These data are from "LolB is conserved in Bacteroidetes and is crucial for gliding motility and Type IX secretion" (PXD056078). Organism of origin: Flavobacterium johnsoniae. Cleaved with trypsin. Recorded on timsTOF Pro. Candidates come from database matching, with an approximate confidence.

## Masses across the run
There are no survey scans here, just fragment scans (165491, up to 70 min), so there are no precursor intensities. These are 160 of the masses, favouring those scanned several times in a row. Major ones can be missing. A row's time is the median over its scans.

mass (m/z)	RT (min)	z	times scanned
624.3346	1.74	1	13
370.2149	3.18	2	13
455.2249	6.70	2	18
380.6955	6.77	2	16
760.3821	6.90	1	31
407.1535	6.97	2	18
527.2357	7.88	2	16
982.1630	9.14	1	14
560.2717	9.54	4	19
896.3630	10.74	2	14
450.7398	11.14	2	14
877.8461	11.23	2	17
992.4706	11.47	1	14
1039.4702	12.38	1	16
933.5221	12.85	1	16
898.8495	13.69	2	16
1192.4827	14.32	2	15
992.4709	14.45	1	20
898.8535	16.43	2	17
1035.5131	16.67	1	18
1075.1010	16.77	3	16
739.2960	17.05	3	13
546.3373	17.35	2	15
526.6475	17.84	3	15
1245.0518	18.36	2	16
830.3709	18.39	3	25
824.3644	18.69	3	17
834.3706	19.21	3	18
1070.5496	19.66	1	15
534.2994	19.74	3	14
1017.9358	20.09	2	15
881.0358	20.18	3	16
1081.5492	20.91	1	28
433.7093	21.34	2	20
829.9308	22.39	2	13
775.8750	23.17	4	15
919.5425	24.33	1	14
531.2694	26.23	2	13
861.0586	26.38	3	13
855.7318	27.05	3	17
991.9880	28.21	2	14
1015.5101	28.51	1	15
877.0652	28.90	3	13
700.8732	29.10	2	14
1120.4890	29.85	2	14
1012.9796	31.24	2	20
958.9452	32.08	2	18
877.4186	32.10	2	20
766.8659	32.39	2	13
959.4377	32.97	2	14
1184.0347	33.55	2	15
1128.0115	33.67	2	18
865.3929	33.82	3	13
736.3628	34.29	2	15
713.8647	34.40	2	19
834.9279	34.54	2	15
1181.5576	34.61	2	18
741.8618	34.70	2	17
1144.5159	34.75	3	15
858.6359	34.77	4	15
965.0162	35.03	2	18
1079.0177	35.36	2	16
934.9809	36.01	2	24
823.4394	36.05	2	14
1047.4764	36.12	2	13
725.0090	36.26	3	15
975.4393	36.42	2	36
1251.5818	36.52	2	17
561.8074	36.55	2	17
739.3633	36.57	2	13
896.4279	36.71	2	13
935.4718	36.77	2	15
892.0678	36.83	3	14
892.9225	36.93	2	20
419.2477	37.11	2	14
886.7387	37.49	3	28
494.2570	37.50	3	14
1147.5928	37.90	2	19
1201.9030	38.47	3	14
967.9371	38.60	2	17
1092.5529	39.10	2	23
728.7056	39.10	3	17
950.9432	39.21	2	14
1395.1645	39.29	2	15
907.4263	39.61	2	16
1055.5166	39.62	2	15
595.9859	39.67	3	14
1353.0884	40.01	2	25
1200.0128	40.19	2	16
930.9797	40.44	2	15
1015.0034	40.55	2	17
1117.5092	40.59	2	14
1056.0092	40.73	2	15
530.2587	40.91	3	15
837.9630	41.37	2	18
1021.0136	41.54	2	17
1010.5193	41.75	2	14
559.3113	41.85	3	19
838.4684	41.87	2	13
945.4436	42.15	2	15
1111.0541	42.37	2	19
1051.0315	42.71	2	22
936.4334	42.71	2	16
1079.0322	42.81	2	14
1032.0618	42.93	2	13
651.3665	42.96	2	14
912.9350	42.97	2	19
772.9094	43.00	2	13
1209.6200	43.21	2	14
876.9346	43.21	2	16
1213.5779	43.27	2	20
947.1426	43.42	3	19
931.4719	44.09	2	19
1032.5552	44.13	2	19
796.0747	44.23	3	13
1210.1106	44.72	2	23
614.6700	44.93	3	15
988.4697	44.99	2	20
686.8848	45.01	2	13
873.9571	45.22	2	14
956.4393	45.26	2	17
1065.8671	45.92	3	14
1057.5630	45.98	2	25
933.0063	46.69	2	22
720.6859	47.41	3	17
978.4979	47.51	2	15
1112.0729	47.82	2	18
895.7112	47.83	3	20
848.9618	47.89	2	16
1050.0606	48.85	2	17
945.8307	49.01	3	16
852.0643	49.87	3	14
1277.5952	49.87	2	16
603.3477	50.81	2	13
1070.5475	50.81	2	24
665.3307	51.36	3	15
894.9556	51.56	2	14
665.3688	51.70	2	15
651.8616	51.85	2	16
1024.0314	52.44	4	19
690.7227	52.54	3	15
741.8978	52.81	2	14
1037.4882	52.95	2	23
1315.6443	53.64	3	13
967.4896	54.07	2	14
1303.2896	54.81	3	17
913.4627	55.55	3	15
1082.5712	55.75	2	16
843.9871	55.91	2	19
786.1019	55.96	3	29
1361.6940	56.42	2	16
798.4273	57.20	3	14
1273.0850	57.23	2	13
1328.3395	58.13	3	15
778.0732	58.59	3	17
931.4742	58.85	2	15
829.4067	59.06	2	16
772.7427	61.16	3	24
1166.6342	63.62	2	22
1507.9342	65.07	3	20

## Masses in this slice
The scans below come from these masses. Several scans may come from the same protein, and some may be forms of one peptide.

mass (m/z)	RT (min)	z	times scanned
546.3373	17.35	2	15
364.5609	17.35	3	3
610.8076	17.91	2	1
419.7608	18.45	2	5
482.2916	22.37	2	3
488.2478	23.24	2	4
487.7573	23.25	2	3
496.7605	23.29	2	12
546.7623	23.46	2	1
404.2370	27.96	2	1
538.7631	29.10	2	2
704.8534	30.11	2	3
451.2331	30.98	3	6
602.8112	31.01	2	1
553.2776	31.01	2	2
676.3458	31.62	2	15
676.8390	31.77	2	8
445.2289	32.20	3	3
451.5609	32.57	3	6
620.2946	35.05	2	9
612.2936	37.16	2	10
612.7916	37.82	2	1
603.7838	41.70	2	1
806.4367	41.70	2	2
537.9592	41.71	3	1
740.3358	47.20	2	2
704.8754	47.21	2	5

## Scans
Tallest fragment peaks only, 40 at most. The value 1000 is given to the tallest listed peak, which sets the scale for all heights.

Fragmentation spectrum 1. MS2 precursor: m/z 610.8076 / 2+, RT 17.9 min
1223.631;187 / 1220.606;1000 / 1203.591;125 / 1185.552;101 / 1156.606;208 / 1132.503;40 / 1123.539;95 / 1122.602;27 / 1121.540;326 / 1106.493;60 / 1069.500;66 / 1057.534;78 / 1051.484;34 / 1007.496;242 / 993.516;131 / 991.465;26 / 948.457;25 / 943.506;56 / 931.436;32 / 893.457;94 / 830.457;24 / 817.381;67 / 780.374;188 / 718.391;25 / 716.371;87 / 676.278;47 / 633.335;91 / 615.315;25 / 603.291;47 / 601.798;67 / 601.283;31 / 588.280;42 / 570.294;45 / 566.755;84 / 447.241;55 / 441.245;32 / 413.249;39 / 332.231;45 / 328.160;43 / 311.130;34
Assigned peaks: b3 at 328.160 | y3 at 332.231 | a4 at 413.249 | b4 at 441.245 | b5 at 588.280 | precursor-H2O^2 at 601.798 | y5 at 633.335 | y6-CH4SO at 716.371 | y6 at 780.374 | y7 at 893.457 | y8 at 1007.496 | y9 at 1121.540 | precursor at 1220.606
Potential peptides:
  VNNLM(ox)WDGKK (confident)
From: Small ribosomal subunit protein uS7 (rpsG, A5FMY4)

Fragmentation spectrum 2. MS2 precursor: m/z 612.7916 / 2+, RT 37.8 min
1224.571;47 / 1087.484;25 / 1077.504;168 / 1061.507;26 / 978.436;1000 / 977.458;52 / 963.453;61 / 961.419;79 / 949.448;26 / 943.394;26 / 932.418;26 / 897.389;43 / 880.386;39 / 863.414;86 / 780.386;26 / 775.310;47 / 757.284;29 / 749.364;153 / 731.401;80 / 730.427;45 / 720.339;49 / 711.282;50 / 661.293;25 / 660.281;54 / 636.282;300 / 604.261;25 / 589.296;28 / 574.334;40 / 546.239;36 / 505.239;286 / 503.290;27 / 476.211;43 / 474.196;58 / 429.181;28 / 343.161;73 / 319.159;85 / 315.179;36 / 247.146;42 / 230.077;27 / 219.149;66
Assigned peaks: a2 at 219.149 | int N(deam)N at 230.077 | b2 at 247.146 | y3 at 319.159 | int N(deam)NL at 343.161 | b4 at 476.211 | y4 at 505.239 | int LMWD at 546.239 | b5 at 589.296 | y5 at 636.282 | b6 at 720.339 | y6 at 749.364 | y7 at 863.414 | y8-NH3 at 961.419 | y8 at 978.436 | y9 at 1077.504 | precursor at 1224.571
Potential peptides:
  FVN(deam)NLMWDGK (fairly confident)
  FVNN(deam)LMWDGK (doubtful)
The site of the modification is ambiguous.
From: Small ribosomal subunit protein uS7 (rpsG, A5FMY4)

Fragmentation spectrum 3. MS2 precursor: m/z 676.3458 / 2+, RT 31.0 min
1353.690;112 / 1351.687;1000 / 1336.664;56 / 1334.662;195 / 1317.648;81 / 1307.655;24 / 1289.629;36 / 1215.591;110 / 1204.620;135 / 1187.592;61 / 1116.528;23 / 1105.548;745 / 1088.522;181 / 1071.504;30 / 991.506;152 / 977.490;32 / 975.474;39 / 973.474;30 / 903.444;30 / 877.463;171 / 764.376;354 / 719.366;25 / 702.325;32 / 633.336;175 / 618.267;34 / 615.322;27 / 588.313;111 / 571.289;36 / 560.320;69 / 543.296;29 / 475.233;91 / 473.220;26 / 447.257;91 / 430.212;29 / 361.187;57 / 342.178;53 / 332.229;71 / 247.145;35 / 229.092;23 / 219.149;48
Relative to scan 2, this peptide measures about 127.11 Da heavier. Shared peaks include that scan's b2. Moved by the same mass: scan 2's y8 to 1105.548 (y9 here), y9 to 1204.620 (y10 here).
Assigned peaks: a2 at 219.149 | int NN at 229.092 | b2 at 247.145 | y3 at 332.229 | int NNL at 342.178 | b3 at 361.187 | y4 at 447.257 | int NNLM at 473.220 | b4 at 475.233 | a5 at 560.320 | b5-NH3 at 571.289 | b5 at 588.313 | y5-H2O at 615.322 | y5 at 633.336 | b6-NH3 at 702.325 | y6 at 764.376 | y7 at 877.463 | y8 at 991.506 | y9-NH3 at 1088.522 | y9 at 1105.548 | y10-NH3 at 1187.592 | y10 at 1204.620 | precursor at 1351.687
Potential peptides:
  FVNNLMWDGKK (confident)
From: Small ribosomal subunit protein uS7 (rpsG, A5FMY4)

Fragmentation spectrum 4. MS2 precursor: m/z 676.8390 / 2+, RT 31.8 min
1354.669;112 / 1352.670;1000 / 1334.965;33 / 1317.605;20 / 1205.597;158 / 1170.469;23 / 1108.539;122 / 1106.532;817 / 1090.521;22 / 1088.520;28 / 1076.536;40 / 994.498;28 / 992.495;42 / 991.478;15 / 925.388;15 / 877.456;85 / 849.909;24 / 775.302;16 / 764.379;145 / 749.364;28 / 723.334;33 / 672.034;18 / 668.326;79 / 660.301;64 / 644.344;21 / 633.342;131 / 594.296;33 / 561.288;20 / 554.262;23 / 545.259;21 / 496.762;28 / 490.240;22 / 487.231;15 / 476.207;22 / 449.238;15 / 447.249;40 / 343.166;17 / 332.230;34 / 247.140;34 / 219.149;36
Against scan 3, the neutral mass is about 0.99 Da heavier. Shared peaks include scan 3's b2, y3, y4, y5, y6 and y7. Shifted by that mass: scan 3's b4 to 476.207, y8 to 992.495, y9 to 1106.532, y10 to 1205.597.
Assigned peaks: a2 at 219.149 | b2 at 247.140 | y3 at 332.230 | y4 at 447.249 | b4 at 476.207 | int WDGK at 487.231 | y9-NH3^2 at 545.259 | y10-H2O^2 at 594.296 | y5 at 633.342 | precursor-NH3^2 at 668.326 | y6 at 764.379 | y7 at 877.456 | y8 at 992.495 | y9-H2O at 1088.520 | y9 at 1106.532 | y10 at 1205.597 | precursor at 1352.670
Potential peptides:
  FVNN(deam)LMWDGKK (fairly confident)
From: Small ribosomal subunit protein uS7 (rpsG, A5FMY4)

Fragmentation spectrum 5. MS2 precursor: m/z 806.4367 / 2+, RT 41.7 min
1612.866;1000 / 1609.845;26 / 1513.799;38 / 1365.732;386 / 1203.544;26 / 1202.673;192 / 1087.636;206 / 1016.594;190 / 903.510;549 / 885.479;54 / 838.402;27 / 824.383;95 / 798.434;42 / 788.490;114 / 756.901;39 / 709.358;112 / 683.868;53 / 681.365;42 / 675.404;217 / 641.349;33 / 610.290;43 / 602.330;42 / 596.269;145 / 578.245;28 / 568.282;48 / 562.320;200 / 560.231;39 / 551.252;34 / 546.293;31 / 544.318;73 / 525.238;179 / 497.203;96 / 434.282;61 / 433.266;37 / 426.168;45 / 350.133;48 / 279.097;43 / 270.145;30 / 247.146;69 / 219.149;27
Assigned peaks: a2 at 219.149 | b2 at 247.146 | int YD at 279.097 | int YDA at 350.133 | int FYD at 426.168 | int FYDA at 497.203 | b4 at 525.238 | y9^2 at 544.318 | y4 at 562.320 | b5 at 596.269 | y5 at 675.404 | a6 at 681.365 | b6 at 709.358 | y12^2 at 756.901 | y6 at 788.490 | b7 at 824.383 | y7 at 903.510 | y8 at 1016.594 | y9 at 1087.636 | y10 at 1202.673 | y11 at 1365.732
Potential peptides:
  VFYDAIDIIETK(cam)K (tentative)
  VFYDAIDIIE(cam)TKK (doubtful)
  VFYDAIDIIETKK(cam) (doubtful)
The site of the modification is ambiguous.
From: Small ribosomal subunit protein uS7 (rpsG, A5FMY4), if the peptide is right

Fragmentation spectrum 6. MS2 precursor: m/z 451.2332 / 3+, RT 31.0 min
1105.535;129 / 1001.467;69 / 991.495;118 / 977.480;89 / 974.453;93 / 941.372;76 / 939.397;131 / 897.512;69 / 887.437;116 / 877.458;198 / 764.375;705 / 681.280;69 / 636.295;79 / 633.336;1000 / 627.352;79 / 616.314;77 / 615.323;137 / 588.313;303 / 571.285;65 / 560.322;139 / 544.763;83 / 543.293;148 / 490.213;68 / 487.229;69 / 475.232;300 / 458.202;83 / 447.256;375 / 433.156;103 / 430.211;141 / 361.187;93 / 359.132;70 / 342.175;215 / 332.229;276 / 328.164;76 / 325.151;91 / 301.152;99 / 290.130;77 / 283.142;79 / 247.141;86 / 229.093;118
The same neutral mass as scan 3, in a different charge state and at about the same time. The peaks in common include that scan's b5, y3, y4, y5, y6, y7, y8 and y9.
Assigned peaks: int NN at 229.093 | b2 at 247.141 | int DGK at 301.152 | int VNN at 328.164 | y3 at 332.229 | int NNL at 342.175 | int WDG at 359.132 | b3 at 361.187 | int MWD at 433.156 | y4 at 447.256 | b4-NH3 at 458.202 | b4 at 475.232 | int WDGK at 487.229 | y9-NH3^2 at 544.763 | a5 at 560.322 | b5-NH3 at 571.285 | b5 at 588.313 | y5-H2O at 615.323 | y5-NH3 at 616.314 | y5 at 633.336 | y6 at 764.375 | y7 at 877.458 | y8 at 991.495 | y9 at 1105.535
Potential peptides:
  FVNNLMWDGKK (confident)
From: Small ribosomal subunit protein uS7 (rpsG, A5FMY4)

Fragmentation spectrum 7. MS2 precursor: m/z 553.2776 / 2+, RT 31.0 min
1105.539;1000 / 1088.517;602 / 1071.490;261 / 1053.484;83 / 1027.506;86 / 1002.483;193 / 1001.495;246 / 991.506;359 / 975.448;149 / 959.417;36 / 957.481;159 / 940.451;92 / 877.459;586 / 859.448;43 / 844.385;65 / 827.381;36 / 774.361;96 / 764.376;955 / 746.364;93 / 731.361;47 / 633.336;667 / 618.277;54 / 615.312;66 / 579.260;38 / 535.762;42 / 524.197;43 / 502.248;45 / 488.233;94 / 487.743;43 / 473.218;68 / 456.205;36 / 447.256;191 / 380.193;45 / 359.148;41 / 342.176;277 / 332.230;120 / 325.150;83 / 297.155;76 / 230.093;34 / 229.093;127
Against scan 3, this peptide measures about 246.14 Da lighter. The peaks in common include that scan's y3, y4, y5, y6, y7 and y8. Shifted by that mass: that scan's b4 to 229.093 (b2 here), b5 to 342.176 (b3 here).
Assigned peaks: b2 at 229.093 | b3-NH3 at 325.150 | y3 at 332.230 | b3 at 342.176 | y4 at 447.256 | b4 at 473.218 | y8-NH3^2 at 487.743 | y5 at 633.336 | y6-H2O at 746.364 | y6 at 764.376 | y7-H2O at 859.448 | y7 at 877.459 | y8 at 991.506 | precursor at 1105.539
Potential peptides:
  NNLMWDGKK (confident)
From: Small ribosomal subunit protein uS7 (rpsG, A5FMY4)

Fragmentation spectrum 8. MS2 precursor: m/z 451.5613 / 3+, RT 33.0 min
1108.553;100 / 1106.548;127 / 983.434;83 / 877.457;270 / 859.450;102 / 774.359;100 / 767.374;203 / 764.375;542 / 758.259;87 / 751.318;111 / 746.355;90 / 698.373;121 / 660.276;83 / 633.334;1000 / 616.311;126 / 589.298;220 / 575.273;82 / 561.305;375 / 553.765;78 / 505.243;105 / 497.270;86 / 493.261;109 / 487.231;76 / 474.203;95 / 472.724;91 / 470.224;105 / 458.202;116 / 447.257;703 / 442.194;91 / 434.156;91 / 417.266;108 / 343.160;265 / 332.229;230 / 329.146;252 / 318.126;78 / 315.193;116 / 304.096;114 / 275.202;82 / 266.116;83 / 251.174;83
The same neutral mass as scan 4, at another charge. A modification may sit on another residue here, which would move the fragments between the two sites. Shared peaks include scan 4's y3, y4, y5, y6 and y7.
Assigned peaks: int MW at 318.126 | int VN(deam)N at 329.146 | y3 at 332.229 | int N(deam)NL at 343.160 | y4 at 447.257 | b4-H2O at 458.202 | int N(deam)NLM at 474.203 | int WDGK at 487.231 | y9^2 at 553.765 | a5 at 561.305 | b5 at 589.298 | y5-NH3 at 616.311 | y5 at 633.334 | y6-H2O at 746.355 | y6 at 764.375 | y7-H2O at 859.450 | y7 at 877.457
Potential peptides:
  FVN(deam)NLMWDGKK (tentative)
  FVNN(deam)LMWDGKK (doubtful)
The site of the modification is ambiguous.
From: Small ribosomal subunit protein uS7 (rpsG, A5FMY4)

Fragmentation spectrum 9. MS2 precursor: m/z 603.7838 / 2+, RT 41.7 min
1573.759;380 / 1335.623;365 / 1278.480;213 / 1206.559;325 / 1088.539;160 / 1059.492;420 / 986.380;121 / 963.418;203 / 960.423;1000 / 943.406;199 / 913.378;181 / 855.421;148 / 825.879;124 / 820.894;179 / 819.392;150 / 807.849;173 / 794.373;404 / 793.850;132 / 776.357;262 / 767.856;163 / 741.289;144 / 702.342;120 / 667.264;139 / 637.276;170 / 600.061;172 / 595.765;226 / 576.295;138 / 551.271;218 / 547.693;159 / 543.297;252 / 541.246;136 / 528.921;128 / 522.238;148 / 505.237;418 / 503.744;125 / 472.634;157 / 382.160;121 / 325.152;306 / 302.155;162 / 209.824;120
Assigned peaks: int N(-nh3)NL at 325.152 | y4 at 505.237 | b6 at 702.342 | y8-NH3 at 943.406 | y8 at 960.423 | y9 at 1059.492 | precursor at 1206.559
Potential peptides:
  FVN(-nh3)NLMWDGK (doubtful)
  FVNN(-nh3)LMWDGK (doubtful)
The site of the modification is ambiguous.
From: Small ribosomal subunit protein uS7 (rpsG, A5FMY4), if the peptide is right

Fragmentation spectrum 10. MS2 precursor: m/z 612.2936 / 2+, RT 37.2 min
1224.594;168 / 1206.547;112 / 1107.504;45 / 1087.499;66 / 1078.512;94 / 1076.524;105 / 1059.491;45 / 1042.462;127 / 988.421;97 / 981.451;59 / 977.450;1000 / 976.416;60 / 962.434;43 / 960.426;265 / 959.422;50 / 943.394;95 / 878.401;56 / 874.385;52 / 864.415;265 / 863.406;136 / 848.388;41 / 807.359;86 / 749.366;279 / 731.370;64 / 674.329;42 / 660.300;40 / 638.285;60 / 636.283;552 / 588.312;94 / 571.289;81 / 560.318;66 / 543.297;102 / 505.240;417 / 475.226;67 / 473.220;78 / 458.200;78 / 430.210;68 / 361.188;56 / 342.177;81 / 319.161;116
Against scan 2, this peptide measures about 1.00 Da lighter. Recurring here: that scan's y3, y4, y5, y6 and y7. Moved by the same mass: that scan's b4 to 475.226, b5 to 588.312, y8 to 977.450, y9 to 1076.524.
Assigned peaks: y3 at 319.161 | int NNL at 342.177 | b3 at 361.188 | b4-NH3 at 458.200 | int NNLM at 473.220 | b4 at 475.226 | y4 at 505.240 | a5 at 560.318 | b5-NH3 at 571.289 | b5 at 588.312 | y5 at 636.283 | y6 at 749.366 | y7 at 863.406 | y8-NH3 at 960.426 | y8 at 977.450 | y9 at 1076.524
Potential peptides:
  FVNNLMWDGK (confident)
From: Small ribosomal subunit protein uS7 (rpsG, A5FMY4)

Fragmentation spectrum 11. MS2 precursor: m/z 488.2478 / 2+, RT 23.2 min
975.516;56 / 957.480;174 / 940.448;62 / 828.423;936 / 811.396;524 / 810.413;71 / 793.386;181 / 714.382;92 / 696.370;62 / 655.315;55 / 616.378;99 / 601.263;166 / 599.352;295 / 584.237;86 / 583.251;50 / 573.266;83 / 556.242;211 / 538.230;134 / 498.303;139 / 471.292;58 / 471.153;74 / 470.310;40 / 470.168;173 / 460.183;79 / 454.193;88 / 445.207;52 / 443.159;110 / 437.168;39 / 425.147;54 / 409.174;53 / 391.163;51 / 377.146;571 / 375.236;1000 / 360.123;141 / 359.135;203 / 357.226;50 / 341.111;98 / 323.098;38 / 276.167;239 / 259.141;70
Assigned peaks: y2-NH3 at 259.141 | y2 at 276.167 | int NDQ(-nh3) at 341.111 | y3-H2O at 357.226 | b3-H2O at 359.135 | b3-NH3 at 360.123 | y3 at 375.236 | b3 at 377.146 | int NDQ(-nh3)L at 454.193 | b4-H2O at 470.168 | y4-H2O at 470.310 | b4-NH3 at 471.153 | y4-NH3 at 471.292 | a5 at 573.266 | b5-H2O at 583.251 | b5-NH3 at 584.237 | y5 at 599.352 | b5 at 601.263 | y6-H2O at 696.370 | y6 at 714.382 | y7-H2O at 810.413 | y7-NH3 at 811.396 | y7 at 828.423
Potential peptides:
  FNDQ(-nh3)LVTR (tentative)
  FN(-nh3)DQLVTR (doubtful)
The site of the modification is ambiguous.
From: Small ribosomal subunit protein uS7 (rpsG, A5FMY4), if the peptide is right

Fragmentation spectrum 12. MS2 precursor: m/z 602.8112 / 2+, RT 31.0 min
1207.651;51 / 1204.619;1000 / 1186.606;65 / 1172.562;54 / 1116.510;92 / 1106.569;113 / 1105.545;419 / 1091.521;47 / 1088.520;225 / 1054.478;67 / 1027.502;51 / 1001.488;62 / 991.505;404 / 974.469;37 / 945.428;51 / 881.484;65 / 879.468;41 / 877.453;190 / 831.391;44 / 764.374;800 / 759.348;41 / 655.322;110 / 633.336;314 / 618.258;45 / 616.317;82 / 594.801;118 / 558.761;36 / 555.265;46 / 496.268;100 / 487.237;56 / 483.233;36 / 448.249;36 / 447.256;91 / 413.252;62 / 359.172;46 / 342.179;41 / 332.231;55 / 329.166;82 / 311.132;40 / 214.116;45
Relative to scan 1, this peptide measures about 15.99 Da lighter. The peaks in common include that scan's y3 and y5. Moved by the same mass: scan 1's y6 to 764.374, y7 to 877.453, y8 to 991.505, y9 to 1105.545.
Assigned peaks: b2 at 214.116 | b3-NH3 at 311.132 | y3 at 332.231 | int NNL at 342.179 | int NLM at 359.172 | y4 at 447.256 | b5-NH3 at 555.265 | y5-NH3 at 616.317 | y5 at 633.336 | y6 at 764.374 | y7 at 877.453 | y8-NH3 at 974.469 | y8 at 991.505 | y9-NH3 at 1088.520 | y9 at 1105.545 | precursor at 1204.619
Potential peptides:
  VNNLMWDGKK (confident)
From: Small ribosomal subunit protein uS7 (rpsG, A5FMY4)

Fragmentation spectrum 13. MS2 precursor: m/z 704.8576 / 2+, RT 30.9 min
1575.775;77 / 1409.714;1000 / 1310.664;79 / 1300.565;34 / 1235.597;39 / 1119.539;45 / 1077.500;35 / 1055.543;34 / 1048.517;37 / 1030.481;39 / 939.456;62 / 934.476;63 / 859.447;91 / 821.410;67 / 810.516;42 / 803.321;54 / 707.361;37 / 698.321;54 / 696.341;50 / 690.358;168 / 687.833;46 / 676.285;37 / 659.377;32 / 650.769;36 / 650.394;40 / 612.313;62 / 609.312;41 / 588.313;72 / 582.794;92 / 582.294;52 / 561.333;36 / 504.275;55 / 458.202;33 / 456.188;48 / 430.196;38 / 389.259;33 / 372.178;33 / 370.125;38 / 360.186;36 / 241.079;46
Against scan 6, the neutral mass is about 57.02 Da heavier. Shared peaks include scan 6's b5. Moved by the same mass: that scan's y4 to 504.275, y5 to 690.358, y6 to 821.410, y7 to 934.476, y8 to 1048.517.
Assigned peaks: b4-NH3 at 458.202 | y4 at 504.275 | b5 at 588.313 | y5 at 690.358 | precursor-NH3^2 at 696.341 | y6 at 821.410 | y7 at 934.476 | y8 at 1048.517 | b9 at 1077.500
Potential peptides:
  FVNNLMWDGK(cam)K (leaning)
  FVNNLMWDGKK(cam) (doubtful)
The site of the modification is ambiguous.
From: Small ribosomal subunit protein uS7 (rpsG, A5FMY4), if the peptide is right

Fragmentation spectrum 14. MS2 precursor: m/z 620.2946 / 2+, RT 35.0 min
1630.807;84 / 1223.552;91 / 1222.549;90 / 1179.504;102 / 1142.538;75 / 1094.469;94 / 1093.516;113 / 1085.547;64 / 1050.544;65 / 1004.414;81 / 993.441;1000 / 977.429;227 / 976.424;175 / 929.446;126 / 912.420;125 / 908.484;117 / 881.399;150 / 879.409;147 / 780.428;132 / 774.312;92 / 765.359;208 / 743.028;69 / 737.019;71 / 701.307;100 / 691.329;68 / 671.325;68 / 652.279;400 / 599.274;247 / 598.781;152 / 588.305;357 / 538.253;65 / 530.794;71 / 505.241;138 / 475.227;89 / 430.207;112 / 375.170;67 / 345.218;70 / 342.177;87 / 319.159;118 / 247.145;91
Compared with scan 10, this peptide measures about 16.00 Da heavier. Shared peaks include scan 10's b4, b5, y3 and y4. Shifted by that mass: that scan's y5 to 652.279, y6 to 765.359, y7 to 879.409, y8 to 993.441.
Assigned peaks: b2 at 247.145 | y3 at 319.159 | int NNL at 342.177 | int NLM(ox) at 375.170 | b4 at 475.227 | y4 at 505.241 | y9-NH3^2 at 538.253 | b5 at 588.305 | y5 at 652.279 | y6 at 765.359 | y7 at 879.409 | y8-CH4SO at 929.446 | y8-NH3 at 976.424 | y8 at 993.441
Potential peptides:
  FVNNLM(ox)WDGK (confident)
From: Small ribosomal subunit protein uS7 (rpsG, A5FMY4)

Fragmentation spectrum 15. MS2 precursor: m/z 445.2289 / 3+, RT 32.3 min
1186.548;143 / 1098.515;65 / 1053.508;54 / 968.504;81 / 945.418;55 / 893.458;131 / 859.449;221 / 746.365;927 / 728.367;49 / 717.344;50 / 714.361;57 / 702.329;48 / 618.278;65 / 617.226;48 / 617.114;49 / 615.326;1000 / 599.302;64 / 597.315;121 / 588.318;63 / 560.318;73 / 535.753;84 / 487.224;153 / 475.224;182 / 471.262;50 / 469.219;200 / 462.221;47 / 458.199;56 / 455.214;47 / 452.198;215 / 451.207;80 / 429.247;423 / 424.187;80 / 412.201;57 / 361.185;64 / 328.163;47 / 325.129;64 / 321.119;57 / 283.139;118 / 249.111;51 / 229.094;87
Assigned peaks: int NN at 229.094 | int D(-h2o)GK at 283.139 | int VNN at 328.163 | b3 at 361.185 | y4 at 429.247 | b4-NH3 at 458.199 | int WD(-h2o)GK at 469.219 | b4 at 475.224 | y9-NH3^2 at 535.753 | a5 at 560.318 | b5 at 588.318 | y5-H2O at 597.315 | y5 at 615.326 | b6-NH3 at 702.329 | y6-H2O at 728.367 | y6 at 746.365 | y7 at 859.449
Potential peptides:
  FVNNLMWD(-h2o)GKK (doubtful)
From: Small ribosomal subunit protein uS7 (rpsG, A5FMY4), if the peptide is right

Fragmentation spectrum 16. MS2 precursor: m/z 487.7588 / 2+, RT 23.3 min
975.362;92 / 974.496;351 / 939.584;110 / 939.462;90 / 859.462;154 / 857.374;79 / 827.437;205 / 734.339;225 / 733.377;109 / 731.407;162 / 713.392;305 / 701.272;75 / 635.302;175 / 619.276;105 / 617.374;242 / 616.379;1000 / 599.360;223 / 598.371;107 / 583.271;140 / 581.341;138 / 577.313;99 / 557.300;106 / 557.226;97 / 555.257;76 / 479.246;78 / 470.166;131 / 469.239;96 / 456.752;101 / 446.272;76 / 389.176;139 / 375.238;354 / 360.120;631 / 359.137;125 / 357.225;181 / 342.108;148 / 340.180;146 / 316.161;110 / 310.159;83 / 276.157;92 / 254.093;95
Assigned peaks: b3-NH3 at 342.108 | y3-H2O at 357.225 | b3 at 359.137 | y3 at 375.238 | b4-NH3 at 470.166 | precursor-NH3^2 at 479.246 | y5-H2O at 598.371 | y5-NH3 at 599.360 | y5 at 616.379 | y6 at 713.392 | y7 at 827.437
Potential peptides:
  FND(-h2o)QLVTR (leaning)
From: Small ribosomal subunit protein uS7 (rpsG, A5FMY4), if the peptide is right

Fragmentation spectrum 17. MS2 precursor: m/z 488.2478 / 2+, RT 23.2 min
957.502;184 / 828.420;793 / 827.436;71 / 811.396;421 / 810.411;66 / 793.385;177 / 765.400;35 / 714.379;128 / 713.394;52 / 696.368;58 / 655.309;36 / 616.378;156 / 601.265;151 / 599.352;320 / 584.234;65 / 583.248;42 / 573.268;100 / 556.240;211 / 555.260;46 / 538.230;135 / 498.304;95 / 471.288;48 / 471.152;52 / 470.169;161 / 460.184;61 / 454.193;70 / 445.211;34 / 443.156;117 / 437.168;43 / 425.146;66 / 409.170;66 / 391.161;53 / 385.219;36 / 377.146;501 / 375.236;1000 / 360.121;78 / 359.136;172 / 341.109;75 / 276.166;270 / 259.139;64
Assigned peaks: y2-NH3 at 259.139 | y2 at 276.166 | int NDQ(-nh3) at 341.109 | b3-H2O at 359.136 | b3-NH3 at 360.121 | y3 at 375.236 | b3 at 377.146 | int NDQ(-nh3)L at 454.193 | b4-H2O at 470.169 | b4-NH3 at 471.152 | y4-NH3 at 471.288 | a5 at 573.268 | b5-H2O at 583.248 | b5-NH3 at 584.234 | y5 at 599.352 | b5 at 601.265 | y6-H2O at 696.368 | y6 at 714.379 | y7-H2O at 810.411 | y7-NH3 at 811.396 | y7 at 828.420
Potential peptides:
  FNDQ(-nh3)LVTR (tentative)
  FN(-nh3)DQLVTR (doubtful)
The site of the modification is ambiguous.
From: Small ribosomal subunit protein uS7 (rpsG, A5FMY4), if the peptide is right

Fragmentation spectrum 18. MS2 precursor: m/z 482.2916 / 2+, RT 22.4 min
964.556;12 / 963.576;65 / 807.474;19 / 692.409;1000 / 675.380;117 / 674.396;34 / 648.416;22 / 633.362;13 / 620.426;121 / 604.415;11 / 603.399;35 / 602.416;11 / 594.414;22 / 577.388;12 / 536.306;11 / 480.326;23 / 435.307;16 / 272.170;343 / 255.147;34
Assigned peaks: y2-NH3 at 255.147 | y2 at 272.170 | b4 at 480.326 | int PLLPD at 536.306 | b5 at 577.388 | int PLLPDP at 633.362 | b6-H2O at 674.396 | b6-NH3 at 675.380 | b6 at 692.409 | y7 at 807.474 | precursor at 963.576
Potential peptides:
  RPLLPDPR (confident)
From: Small ribosomal subunit protein uS7 (rpsG, A5FMY4)

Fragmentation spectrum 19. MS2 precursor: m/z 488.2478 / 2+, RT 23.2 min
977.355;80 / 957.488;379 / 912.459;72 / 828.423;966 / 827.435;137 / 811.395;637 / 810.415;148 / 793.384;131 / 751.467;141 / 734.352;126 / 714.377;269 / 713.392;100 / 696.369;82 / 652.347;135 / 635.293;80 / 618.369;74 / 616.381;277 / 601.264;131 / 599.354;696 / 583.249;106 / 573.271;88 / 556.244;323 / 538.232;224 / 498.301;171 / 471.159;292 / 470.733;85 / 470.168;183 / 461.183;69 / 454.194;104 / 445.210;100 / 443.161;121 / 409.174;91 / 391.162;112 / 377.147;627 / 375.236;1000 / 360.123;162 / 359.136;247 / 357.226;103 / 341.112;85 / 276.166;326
Assigned peaks: y2 at 276.166 | int NDQ(-nh3) at 341.112 | y3-H2O at 357.226 | b3-H2O at 359.136 | b3-NH3 at 360.123 | y3 at 375.236 | b3 at 377.147 | int NDQ(-nh3)L at 454.194 | b4-H2O at 470.168 | a5 at 573.271 | b5-H2O at 583.249 | y5 at 599.354 | b5 at 601.264 | y6-H2O at 696.369 | y6 at 714.377 | y7-H2O at 810.415 | y7-NH3 at 811.395 | y7 at 828.423
Potential peptides:
  FNDQ(-nh3)LVTR (leaning)
  FN(-nh3)DQLVTR (doubtful)
The site of the modification is ambiguous.
From: Small ribosomal subunit protein uS7 (rpsG, A5FMY4), if the peptide is right

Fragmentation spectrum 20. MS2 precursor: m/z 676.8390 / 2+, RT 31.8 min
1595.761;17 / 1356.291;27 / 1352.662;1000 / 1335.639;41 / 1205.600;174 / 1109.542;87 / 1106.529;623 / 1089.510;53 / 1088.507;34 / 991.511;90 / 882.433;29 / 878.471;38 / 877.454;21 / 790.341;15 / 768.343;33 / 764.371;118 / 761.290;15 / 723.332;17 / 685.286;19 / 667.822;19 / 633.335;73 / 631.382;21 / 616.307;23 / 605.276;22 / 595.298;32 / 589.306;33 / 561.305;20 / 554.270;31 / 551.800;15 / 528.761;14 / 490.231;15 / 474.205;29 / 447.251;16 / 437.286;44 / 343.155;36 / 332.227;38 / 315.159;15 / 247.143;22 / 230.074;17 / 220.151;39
Same precursor as scan 4 and at about the same time. A modification may sit on another residue here, which would move the fragments between the two sites. The peaks in common include that scan's b2, y3, y4, y5, y6, y7, y9 and y10.
Assigned peaks: b2 at 247.143 | y3 at 332.227 | y4 at 447.251 | a5 at 561.305 | b5 at 589.306 | y5-NH3 at 616.307 | y5 at 633.335 | precursor-H2O^2 at 667.822 | y6 at 764.371 | y7 at 877.454 | y8 at 991.511 | y9-H2O at 1088.507 | y9-NH3 at 1089.510 | y9 at 1106.529 | y10 at 1205.600 | precursor at 1352.662
Potential peptides:
  FVN(deam)NLMWDGKK (confident)
From: Small ribosomal subunit protein uS7 (rpsG, A5FMY4)

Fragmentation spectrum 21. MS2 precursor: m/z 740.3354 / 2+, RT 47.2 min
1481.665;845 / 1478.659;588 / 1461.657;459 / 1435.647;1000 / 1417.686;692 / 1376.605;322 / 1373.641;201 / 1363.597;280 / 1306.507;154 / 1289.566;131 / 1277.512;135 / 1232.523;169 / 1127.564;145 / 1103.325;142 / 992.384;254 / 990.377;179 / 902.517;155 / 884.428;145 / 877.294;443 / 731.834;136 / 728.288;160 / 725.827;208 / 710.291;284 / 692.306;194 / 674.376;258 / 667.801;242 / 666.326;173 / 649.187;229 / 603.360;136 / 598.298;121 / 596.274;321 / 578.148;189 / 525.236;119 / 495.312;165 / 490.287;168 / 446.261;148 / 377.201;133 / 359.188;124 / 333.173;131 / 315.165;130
Assigned peaks: y3-H2O at 359.188 | y3 at 377.201 | y4 at 490.287 | b4 at 578.148 | y5 at 603.360 | b5 at 649.187 | b7 at 877.294 | y8 at 902.517 | b8 at 990.377 | b10 at 1232.523
Potential peptides:
  VFYDAIDIIETK and an iron(III) ion in place of three protons (+52.911 Da), position not fixed by the fragments (fairly confident)
From: Small ribosomal subunit protein uS7 (rpsG, A5FMY4)

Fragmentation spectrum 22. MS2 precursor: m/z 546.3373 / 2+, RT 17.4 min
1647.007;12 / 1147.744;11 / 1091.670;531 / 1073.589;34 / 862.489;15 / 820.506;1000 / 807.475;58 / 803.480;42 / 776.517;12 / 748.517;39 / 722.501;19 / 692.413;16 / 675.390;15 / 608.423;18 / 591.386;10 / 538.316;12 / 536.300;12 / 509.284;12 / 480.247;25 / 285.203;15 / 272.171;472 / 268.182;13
Compared with scan 18, the neutral mass is about 128.09 Da heavier. Shared peaks include that scan's y2 and y7. Moved by the same mass: that scan's b4 to 608.423 (b5 here), b6 to 820.506 (b7 here).
Assigned peaks: y2 at 272.171 | b2 at 285.203 | b5 at 608.423 | y6-H2O at 692.413 | b7-NH3 at 803.480 | y7 at 807.475 | b7 at 820.506 | precursor at 1091.670
Potential peptides:
  KRPLLPDPR (fairly confident)
From: Small ribosomal subunit protein uS7 (rpsG, A5FMY4)

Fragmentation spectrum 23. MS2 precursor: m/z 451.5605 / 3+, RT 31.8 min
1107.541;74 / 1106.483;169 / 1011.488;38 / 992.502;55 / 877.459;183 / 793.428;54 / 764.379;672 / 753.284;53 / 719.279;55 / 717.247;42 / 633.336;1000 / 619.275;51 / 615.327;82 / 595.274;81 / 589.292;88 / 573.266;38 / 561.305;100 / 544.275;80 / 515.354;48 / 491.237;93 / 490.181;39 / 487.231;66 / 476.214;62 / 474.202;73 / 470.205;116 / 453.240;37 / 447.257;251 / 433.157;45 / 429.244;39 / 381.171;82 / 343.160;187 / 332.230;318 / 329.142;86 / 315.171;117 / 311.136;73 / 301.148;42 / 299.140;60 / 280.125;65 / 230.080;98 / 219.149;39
The same neutral mass as scan 4, in a different charge state and at about the same time. Shared peaks include that scan's b4, y3, y4, y5, y6 and y7.
Assigned peaks: a2 at 219.149 | y3 at 332.230 | int NN(deam)L at 343.160 | y4-H2O at 429.244 | int MWD at 433.157 | y4 at 447.257 | int NN(deam)LM at 474.202 | b4 at 476.214 | int WDGK at 487.231 | a5 at 561.305 | b5 at 589.292 | b10-NH3^2 at 595.274 | y5-H2O at 615.327 | y5 at 633.336 | y6 at 764.379 | y7 at 877.459
Potential peptides:
  FVNN(deam)LMWDGKK (leaning)
  FVN(deam)NLMWDGKK (doubtful)
The site of the modification is ambiguous.
From: Small ribosomal subunit protein uS7 (rpsG, A5FMY4)

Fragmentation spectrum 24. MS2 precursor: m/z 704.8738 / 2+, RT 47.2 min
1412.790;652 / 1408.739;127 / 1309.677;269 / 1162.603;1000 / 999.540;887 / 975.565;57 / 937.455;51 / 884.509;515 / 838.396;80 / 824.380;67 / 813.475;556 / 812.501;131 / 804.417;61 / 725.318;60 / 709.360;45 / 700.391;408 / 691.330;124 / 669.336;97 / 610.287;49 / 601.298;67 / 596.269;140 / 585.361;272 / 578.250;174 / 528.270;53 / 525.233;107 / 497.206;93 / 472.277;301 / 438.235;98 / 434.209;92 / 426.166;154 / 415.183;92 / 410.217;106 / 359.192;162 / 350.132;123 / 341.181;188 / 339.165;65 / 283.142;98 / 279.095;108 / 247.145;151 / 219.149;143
Assigned peaks: a2 at 219.149 | b2 at 247.145 | y3-H2O at 341.181 | int YDA at 350.132 | y3 at 359.192 | int DAID at 415.183 | int FYD at 426.166 | y4 at 472.277 | int FYDA at 497.206 | b4 at 525.233 | b5-H2O at 578.250 | y5 at 585.361 | b5 at 596.269 | y6 at 700.391 | b6 at 709.360 | y7 at 813.475 | b7 at 824.380 | y8 at 884.509 | b8 at 937.455 | y9 at 999.540 | y10 at 1162.603 | y11 at 1309.677 | precursor at 1408.739
Potential peptides:
  VFYDAIDIIET(-h2o)K (tentative)
  VFYDAIDIIE(-h2o)TK (doubtful)
The site of the modification is ambiguous.
From: Small ribosomal subunit protein uS7 (rpsG, A5FMY4)

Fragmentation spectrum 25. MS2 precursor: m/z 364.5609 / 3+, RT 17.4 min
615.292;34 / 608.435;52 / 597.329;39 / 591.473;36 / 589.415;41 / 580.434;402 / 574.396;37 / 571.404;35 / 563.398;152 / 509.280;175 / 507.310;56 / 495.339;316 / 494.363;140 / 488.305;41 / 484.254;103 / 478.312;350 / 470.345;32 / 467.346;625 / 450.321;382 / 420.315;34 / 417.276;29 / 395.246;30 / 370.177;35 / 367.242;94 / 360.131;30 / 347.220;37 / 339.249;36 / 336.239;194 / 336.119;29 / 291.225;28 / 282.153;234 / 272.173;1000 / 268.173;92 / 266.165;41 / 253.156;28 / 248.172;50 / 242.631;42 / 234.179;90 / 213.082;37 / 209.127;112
Assigned peaks: y4^2 at 242.631 | b4^2 at 248.172 | b2-NH3 at 268.173 | y2 at 272.173 | y3-NH3 at 370.177 | a4 at 467.346 | b4-NH3 at 478.312 | y4 at 484.254 | b4 at 495.339 | a5 at 580.434 | y5 at 597.329 | b5 at 608.435
Potential peptides:
  KRPLLPDPR (fairly confident)
From: Small ribosomal subunit protein uS7 (rpsG, A5FMY4)

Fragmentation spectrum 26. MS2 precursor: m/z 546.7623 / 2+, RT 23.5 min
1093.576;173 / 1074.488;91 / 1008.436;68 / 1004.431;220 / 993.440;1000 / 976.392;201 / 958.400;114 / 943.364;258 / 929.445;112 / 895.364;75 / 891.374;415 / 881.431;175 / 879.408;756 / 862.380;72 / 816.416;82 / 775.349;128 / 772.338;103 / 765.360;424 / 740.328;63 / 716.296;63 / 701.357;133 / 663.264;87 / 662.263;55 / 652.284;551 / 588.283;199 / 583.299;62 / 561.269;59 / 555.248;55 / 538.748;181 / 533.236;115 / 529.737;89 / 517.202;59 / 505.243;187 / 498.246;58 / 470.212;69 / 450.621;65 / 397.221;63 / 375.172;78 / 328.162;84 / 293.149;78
Compared with scan 1, the neutral mass is about 128.09 Da lighter. The peaks in common include that scan's b3 and b5. Shifted by that mass: scan 1's y5 to 505.243 (y4 here), y6 to 652.284 (y5 here), y7 to 765.360 (y6 here), y8 to 879.408 (y7 here), y9 to 993.440 (y8 here).
Assigned peaks: b3 at 328.162 | int NLM(ox) at 375.172 | y4 at 505.243 | b5 at 588.283 | y5 at 652.284 | y6 at 765.360 | y7-NH3 at 862.380 | y7 at 879.408 | y8-CH4SO at 929.445 | y8 at 993.440
Potential peptides:
  VNNLM(ox)WDGK (confident)
From: Small ribosomal subunit protein uS7 (rpsG, A5FMY4)

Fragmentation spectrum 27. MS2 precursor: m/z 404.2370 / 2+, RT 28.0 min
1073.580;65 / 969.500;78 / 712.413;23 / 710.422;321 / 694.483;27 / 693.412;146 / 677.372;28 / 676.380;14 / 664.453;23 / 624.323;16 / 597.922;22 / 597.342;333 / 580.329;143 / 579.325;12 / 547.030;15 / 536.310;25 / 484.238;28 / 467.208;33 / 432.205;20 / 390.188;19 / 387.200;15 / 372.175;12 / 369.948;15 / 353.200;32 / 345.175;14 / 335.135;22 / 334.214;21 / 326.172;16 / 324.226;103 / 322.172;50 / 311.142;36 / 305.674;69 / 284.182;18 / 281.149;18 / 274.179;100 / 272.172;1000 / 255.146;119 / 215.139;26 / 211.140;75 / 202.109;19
Against scan 18, this peptide measures about 156.11 Da lighter. Recurring here: that scan's y2. Shifted by that mass: scan 18's b4 to 324.226 (b3 here), b6 to 536.310 (b5 here).
Assigned peaks: y2-NH3 at 255.146 | y2 at 272.172 | b3 at 324.226 | int LPD at 326.172 | y3 at 387.200 | b5 at 536.310 | y5-H2O at 579.325 | y5 at 597.342 | y6 at 710.422
Potential peptides:
  PLLPDPR (confident)
From: Small ribosomal subunit protein uS7 (rpsG, A5FMY4)

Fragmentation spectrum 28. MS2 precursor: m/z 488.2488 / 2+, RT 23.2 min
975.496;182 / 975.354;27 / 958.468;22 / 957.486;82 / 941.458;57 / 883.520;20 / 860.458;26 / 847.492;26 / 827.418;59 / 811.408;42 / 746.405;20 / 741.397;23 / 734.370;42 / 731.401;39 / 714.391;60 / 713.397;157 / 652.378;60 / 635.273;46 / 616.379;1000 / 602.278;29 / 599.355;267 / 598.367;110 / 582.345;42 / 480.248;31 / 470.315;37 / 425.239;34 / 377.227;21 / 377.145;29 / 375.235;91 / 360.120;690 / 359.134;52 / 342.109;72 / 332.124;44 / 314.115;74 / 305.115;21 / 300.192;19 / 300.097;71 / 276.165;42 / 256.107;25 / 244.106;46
Assigned peaks: y2 at 276.165 | a3 at 332.124 | b3-H2O at 342.109 | b3 at 360.120 | y3 at 375.235 | y4-H2O at 470.315 | y5-H2O at 598.367 | y5-NH3 at 599.355 | y5 at 616.379 | y6-H2O at 713.397 | y6-NH3 at 714.391 | y6 at 731.401 | y7-NH3 at 811.408 | precursor at 975.496
Potential peptides:
  FN(-nh3)DQLVTR (tentative)
From: Small ribosomal subunit protein uS7 (rpsG, A5FMY4), if the peptide is right

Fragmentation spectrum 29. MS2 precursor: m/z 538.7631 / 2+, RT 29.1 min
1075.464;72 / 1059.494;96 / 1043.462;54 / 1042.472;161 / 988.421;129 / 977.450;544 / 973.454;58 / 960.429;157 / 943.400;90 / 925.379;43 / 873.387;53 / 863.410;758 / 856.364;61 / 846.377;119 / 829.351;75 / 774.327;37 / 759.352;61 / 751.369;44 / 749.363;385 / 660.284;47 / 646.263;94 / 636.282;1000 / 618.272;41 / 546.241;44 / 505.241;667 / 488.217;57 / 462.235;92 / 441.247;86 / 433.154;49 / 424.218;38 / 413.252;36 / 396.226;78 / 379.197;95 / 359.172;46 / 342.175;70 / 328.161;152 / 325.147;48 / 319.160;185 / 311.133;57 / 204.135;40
Against scan 26, this peptide measures about 16.00 Da lighter. Shared peaks include that scan's b3 and y4. Moved by the same mass: that scan's y5 to 636.282, y6 to 749.363, y7 to 863.410, y8 to 977.450.
Assigned peaks: y2 at 204.135 | b3-NH3 at 311.133 | y3 at 319.160 | b3 at 328.161 | int NNL at 342.175 | int NLM at 359.172 | a4 at 413.252 | b4-NH3 at 424.218 | int MWD at 433.154 | b4 at 441.247 | y4-NH3 at 488.217 | y4 at 505.241 | int LMWD at 546.241 | y5-H2O at 618.272 | y5 at 636.282 | y6 at 749.363 | y7-NH3 at 846.377 | b7-NH3 at 856.364 | y7 at 863.410 | b7 at 873.387 | y8-NH3 at 960.429 | y8 at 977.450
Potential peptides:
  VNNLMWDGK (confident)
From: Small ribosomal subunit protein uS7 (rpsG, A5FMY4)

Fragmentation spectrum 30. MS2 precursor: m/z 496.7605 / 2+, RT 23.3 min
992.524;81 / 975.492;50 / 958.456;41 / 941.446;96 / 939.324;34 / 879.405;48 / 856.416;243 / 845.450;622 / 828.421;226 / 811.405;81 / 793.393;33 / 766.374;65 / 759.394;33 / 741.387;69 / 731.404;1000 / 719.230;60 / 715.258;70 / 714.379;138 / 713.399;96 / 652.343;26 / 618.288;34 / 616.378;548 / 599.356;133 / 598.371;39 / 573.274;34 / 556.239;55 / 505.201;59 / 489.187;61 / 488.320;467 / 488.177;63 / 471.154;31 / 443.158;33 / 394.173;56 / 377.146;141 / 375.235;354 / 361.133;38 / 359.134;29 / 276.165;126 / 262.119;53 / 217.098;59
Assigned peaks: b2 at 262.119 | y2 at 276.165 | b3-H2O at 359.134 | y3 at 375.235 | b3 at 377.146 | b4-NH3 at 488.177 | y4 at 488.320 | b4 at 505.201 | y5-H2O at 598.371 | y5-NH3 at 599.356 | y5 at 616.378 | b5 at 618.288 | y6-H2O at 713.399 | y6-NH3 at 714.379 | y6 at 731.404 | y7-NH3 at 828.421 | y7 at 845.450
Potential peptides:
  FNDQLVTR (confident)
From: Small ribosomal subunit protein uS7 (rpsG, A5FMY4)

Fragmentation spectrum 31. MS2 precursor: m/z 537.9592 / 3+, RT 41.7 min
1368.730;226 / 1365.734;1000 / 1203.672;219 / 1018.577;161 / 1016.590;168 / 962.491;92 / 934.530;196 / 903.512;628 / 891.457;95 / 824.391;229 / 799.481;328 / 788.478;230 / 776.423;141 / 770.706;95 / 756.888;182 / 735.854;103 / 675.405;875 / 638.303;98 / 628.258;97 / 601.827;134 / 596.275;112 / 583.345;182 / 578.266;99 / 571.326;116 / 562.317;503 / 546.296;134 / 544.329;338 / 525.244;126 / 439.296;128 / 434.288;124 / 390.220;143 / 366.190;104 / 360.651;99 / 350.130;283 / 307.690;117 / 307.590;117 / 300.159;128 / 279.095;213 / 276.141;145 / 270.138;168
Assigned peaks: int YD at 279.095 | b4 at 525.244 | y9^2 at 544.329 | y4 at 562.317 | b5-H2O at 578.266 | b5 at 596.275 | y10^2 at 601.827 | y5 at 675.405 | y12^2 at 756.888 | y6 at 788.478 | b7 at 824.391 | y7 at 903.512 | y8 at 1016.590 | y11 at 1365.734
Potential peptides:
  VFYDAIDIIETK(cam)K (tentative)
  VFYDAIDIIE(cam)TKK (doubtful)
  VFYDAIDIIETKK(cam) (doubtful)
The site of the modification is ambiguous.
From: Small ribosomal subunit protein uS7 (rpsG, A5FMY4), if the peptide is right

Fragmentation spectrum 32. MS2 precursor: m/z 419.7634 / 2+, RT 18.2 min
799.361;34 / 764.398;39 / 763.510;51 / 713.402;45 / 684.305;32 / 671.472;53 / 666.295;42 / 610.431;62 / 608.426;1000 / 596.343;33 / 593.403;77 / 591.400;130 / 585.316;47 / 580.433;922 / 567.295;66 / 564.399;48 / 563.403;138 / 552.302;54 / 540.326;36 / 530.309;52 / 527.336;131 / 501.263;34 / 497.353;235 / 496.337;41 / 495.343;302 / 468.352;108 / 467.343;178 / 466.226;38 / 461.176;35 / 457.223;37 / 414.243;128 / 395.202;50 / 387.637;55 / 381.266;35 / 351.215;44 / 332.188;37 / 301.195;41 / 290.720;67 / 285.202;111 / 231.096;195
Assigned peaks: y2 at 231.096 | b2 at 285.202 | a4 at 467.343 | b4 at 495.343 | a5 at 580.433 | b5-NH3 at 591.400 | b5 at 608.426
Potential peptides:
  KRPLLPD (leaning)
From: Small ribosomal subunit protein uS7 (rpsG, A5FMY4), if the peptide is right

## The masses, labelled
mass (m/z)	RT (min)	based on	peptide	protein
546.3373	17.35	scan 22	KRPLLPDPR	rpsG
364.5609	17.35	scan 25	KRPLLPDPR	rpsG
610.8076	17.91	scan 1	VNNLM(ox)WDGKK	rpsG
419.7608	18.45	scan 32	KRPLLPD (uncertain)	rpsG, if the peptide is right
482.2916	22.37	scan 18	RPLLPDPR	rpsG
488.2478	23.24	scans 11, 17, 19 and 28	FNDQ(-nh3)LVTR (uncertain)	rpsG, if the peptide is right
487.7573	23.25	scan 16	FND(-h2o)QLVTR (uncertain)	rpsG, if the peptide is right
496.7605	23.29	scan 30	FNDQLVTR	rpsG
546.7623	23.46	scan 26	VNNLM(ox)WDGK	rpsG
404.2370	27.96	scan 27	PLLPDPR	rpsG
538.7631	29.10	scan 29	VNNLMWDGK	rpsG
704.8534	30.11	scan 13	FVNNLMWDGK(cam)K (uncertain)	rpsG, if the peptide is right
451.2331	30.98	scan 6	FVNNLMWDGKK	rpsG
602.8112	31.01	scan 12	VNNLMWDGKK	rpsG
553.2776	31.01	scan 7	NNLMWDGKK	rpsG
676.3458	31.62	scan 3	FVNNLMWDGKK	rpsG
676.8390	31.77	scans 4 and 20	FVN(deam)NLMWDGKK	rpsG
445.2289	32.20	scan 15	FVNNLMWD(-h2o)GKK (only a guess)	rpsG, if the peptide is right
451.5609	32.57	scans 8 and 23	FVNN(deam)LMWDGKK (site uncertain)	rpsG
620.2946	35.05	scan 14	FVNNLM(ox)WDGK	rpsG
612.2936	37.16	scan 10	FVNNLMWDGK	rpsG
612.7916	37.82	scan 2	FVN(deam)NLMWDGK (site uncertain)	rpsG
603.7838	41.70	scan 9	FVN(-nh3)NLMWDGK (only a guess)	rpsG, if the peptide is right
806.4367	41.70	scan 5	VFYDAIDIIETK(cam)K (uncertain)	rpsG, if the peptide is right
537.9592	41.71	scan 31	VFYDAIDIIETK(cam)K (uncertain)	rpsG, if the peptide is right
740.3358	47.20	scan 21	VFYDAIDIIETK plus an iron(III) ion in place of three protons (+52.911 Da), site not determined	rpsG
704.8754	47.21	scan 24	VFYDAIDIIET(-h2o)K (site uncertain)	rpsG

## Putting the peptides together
- Scans 1, 2, 3, 4, 6, 7, 8, 10, 12, 14, 18, 20, 21, 22, 23, 24, 25, 26, 27, 29 and 30: 10 peptides of Small ribosomal subunit protein uS7 (rpsG, A5FMY4). These scans cover residues 8-35 and 41-52 of its 158 residues. Scans 5, 9, 11, 13, 15, 16, 17, 19, 28, 31 and 32 may belong here too.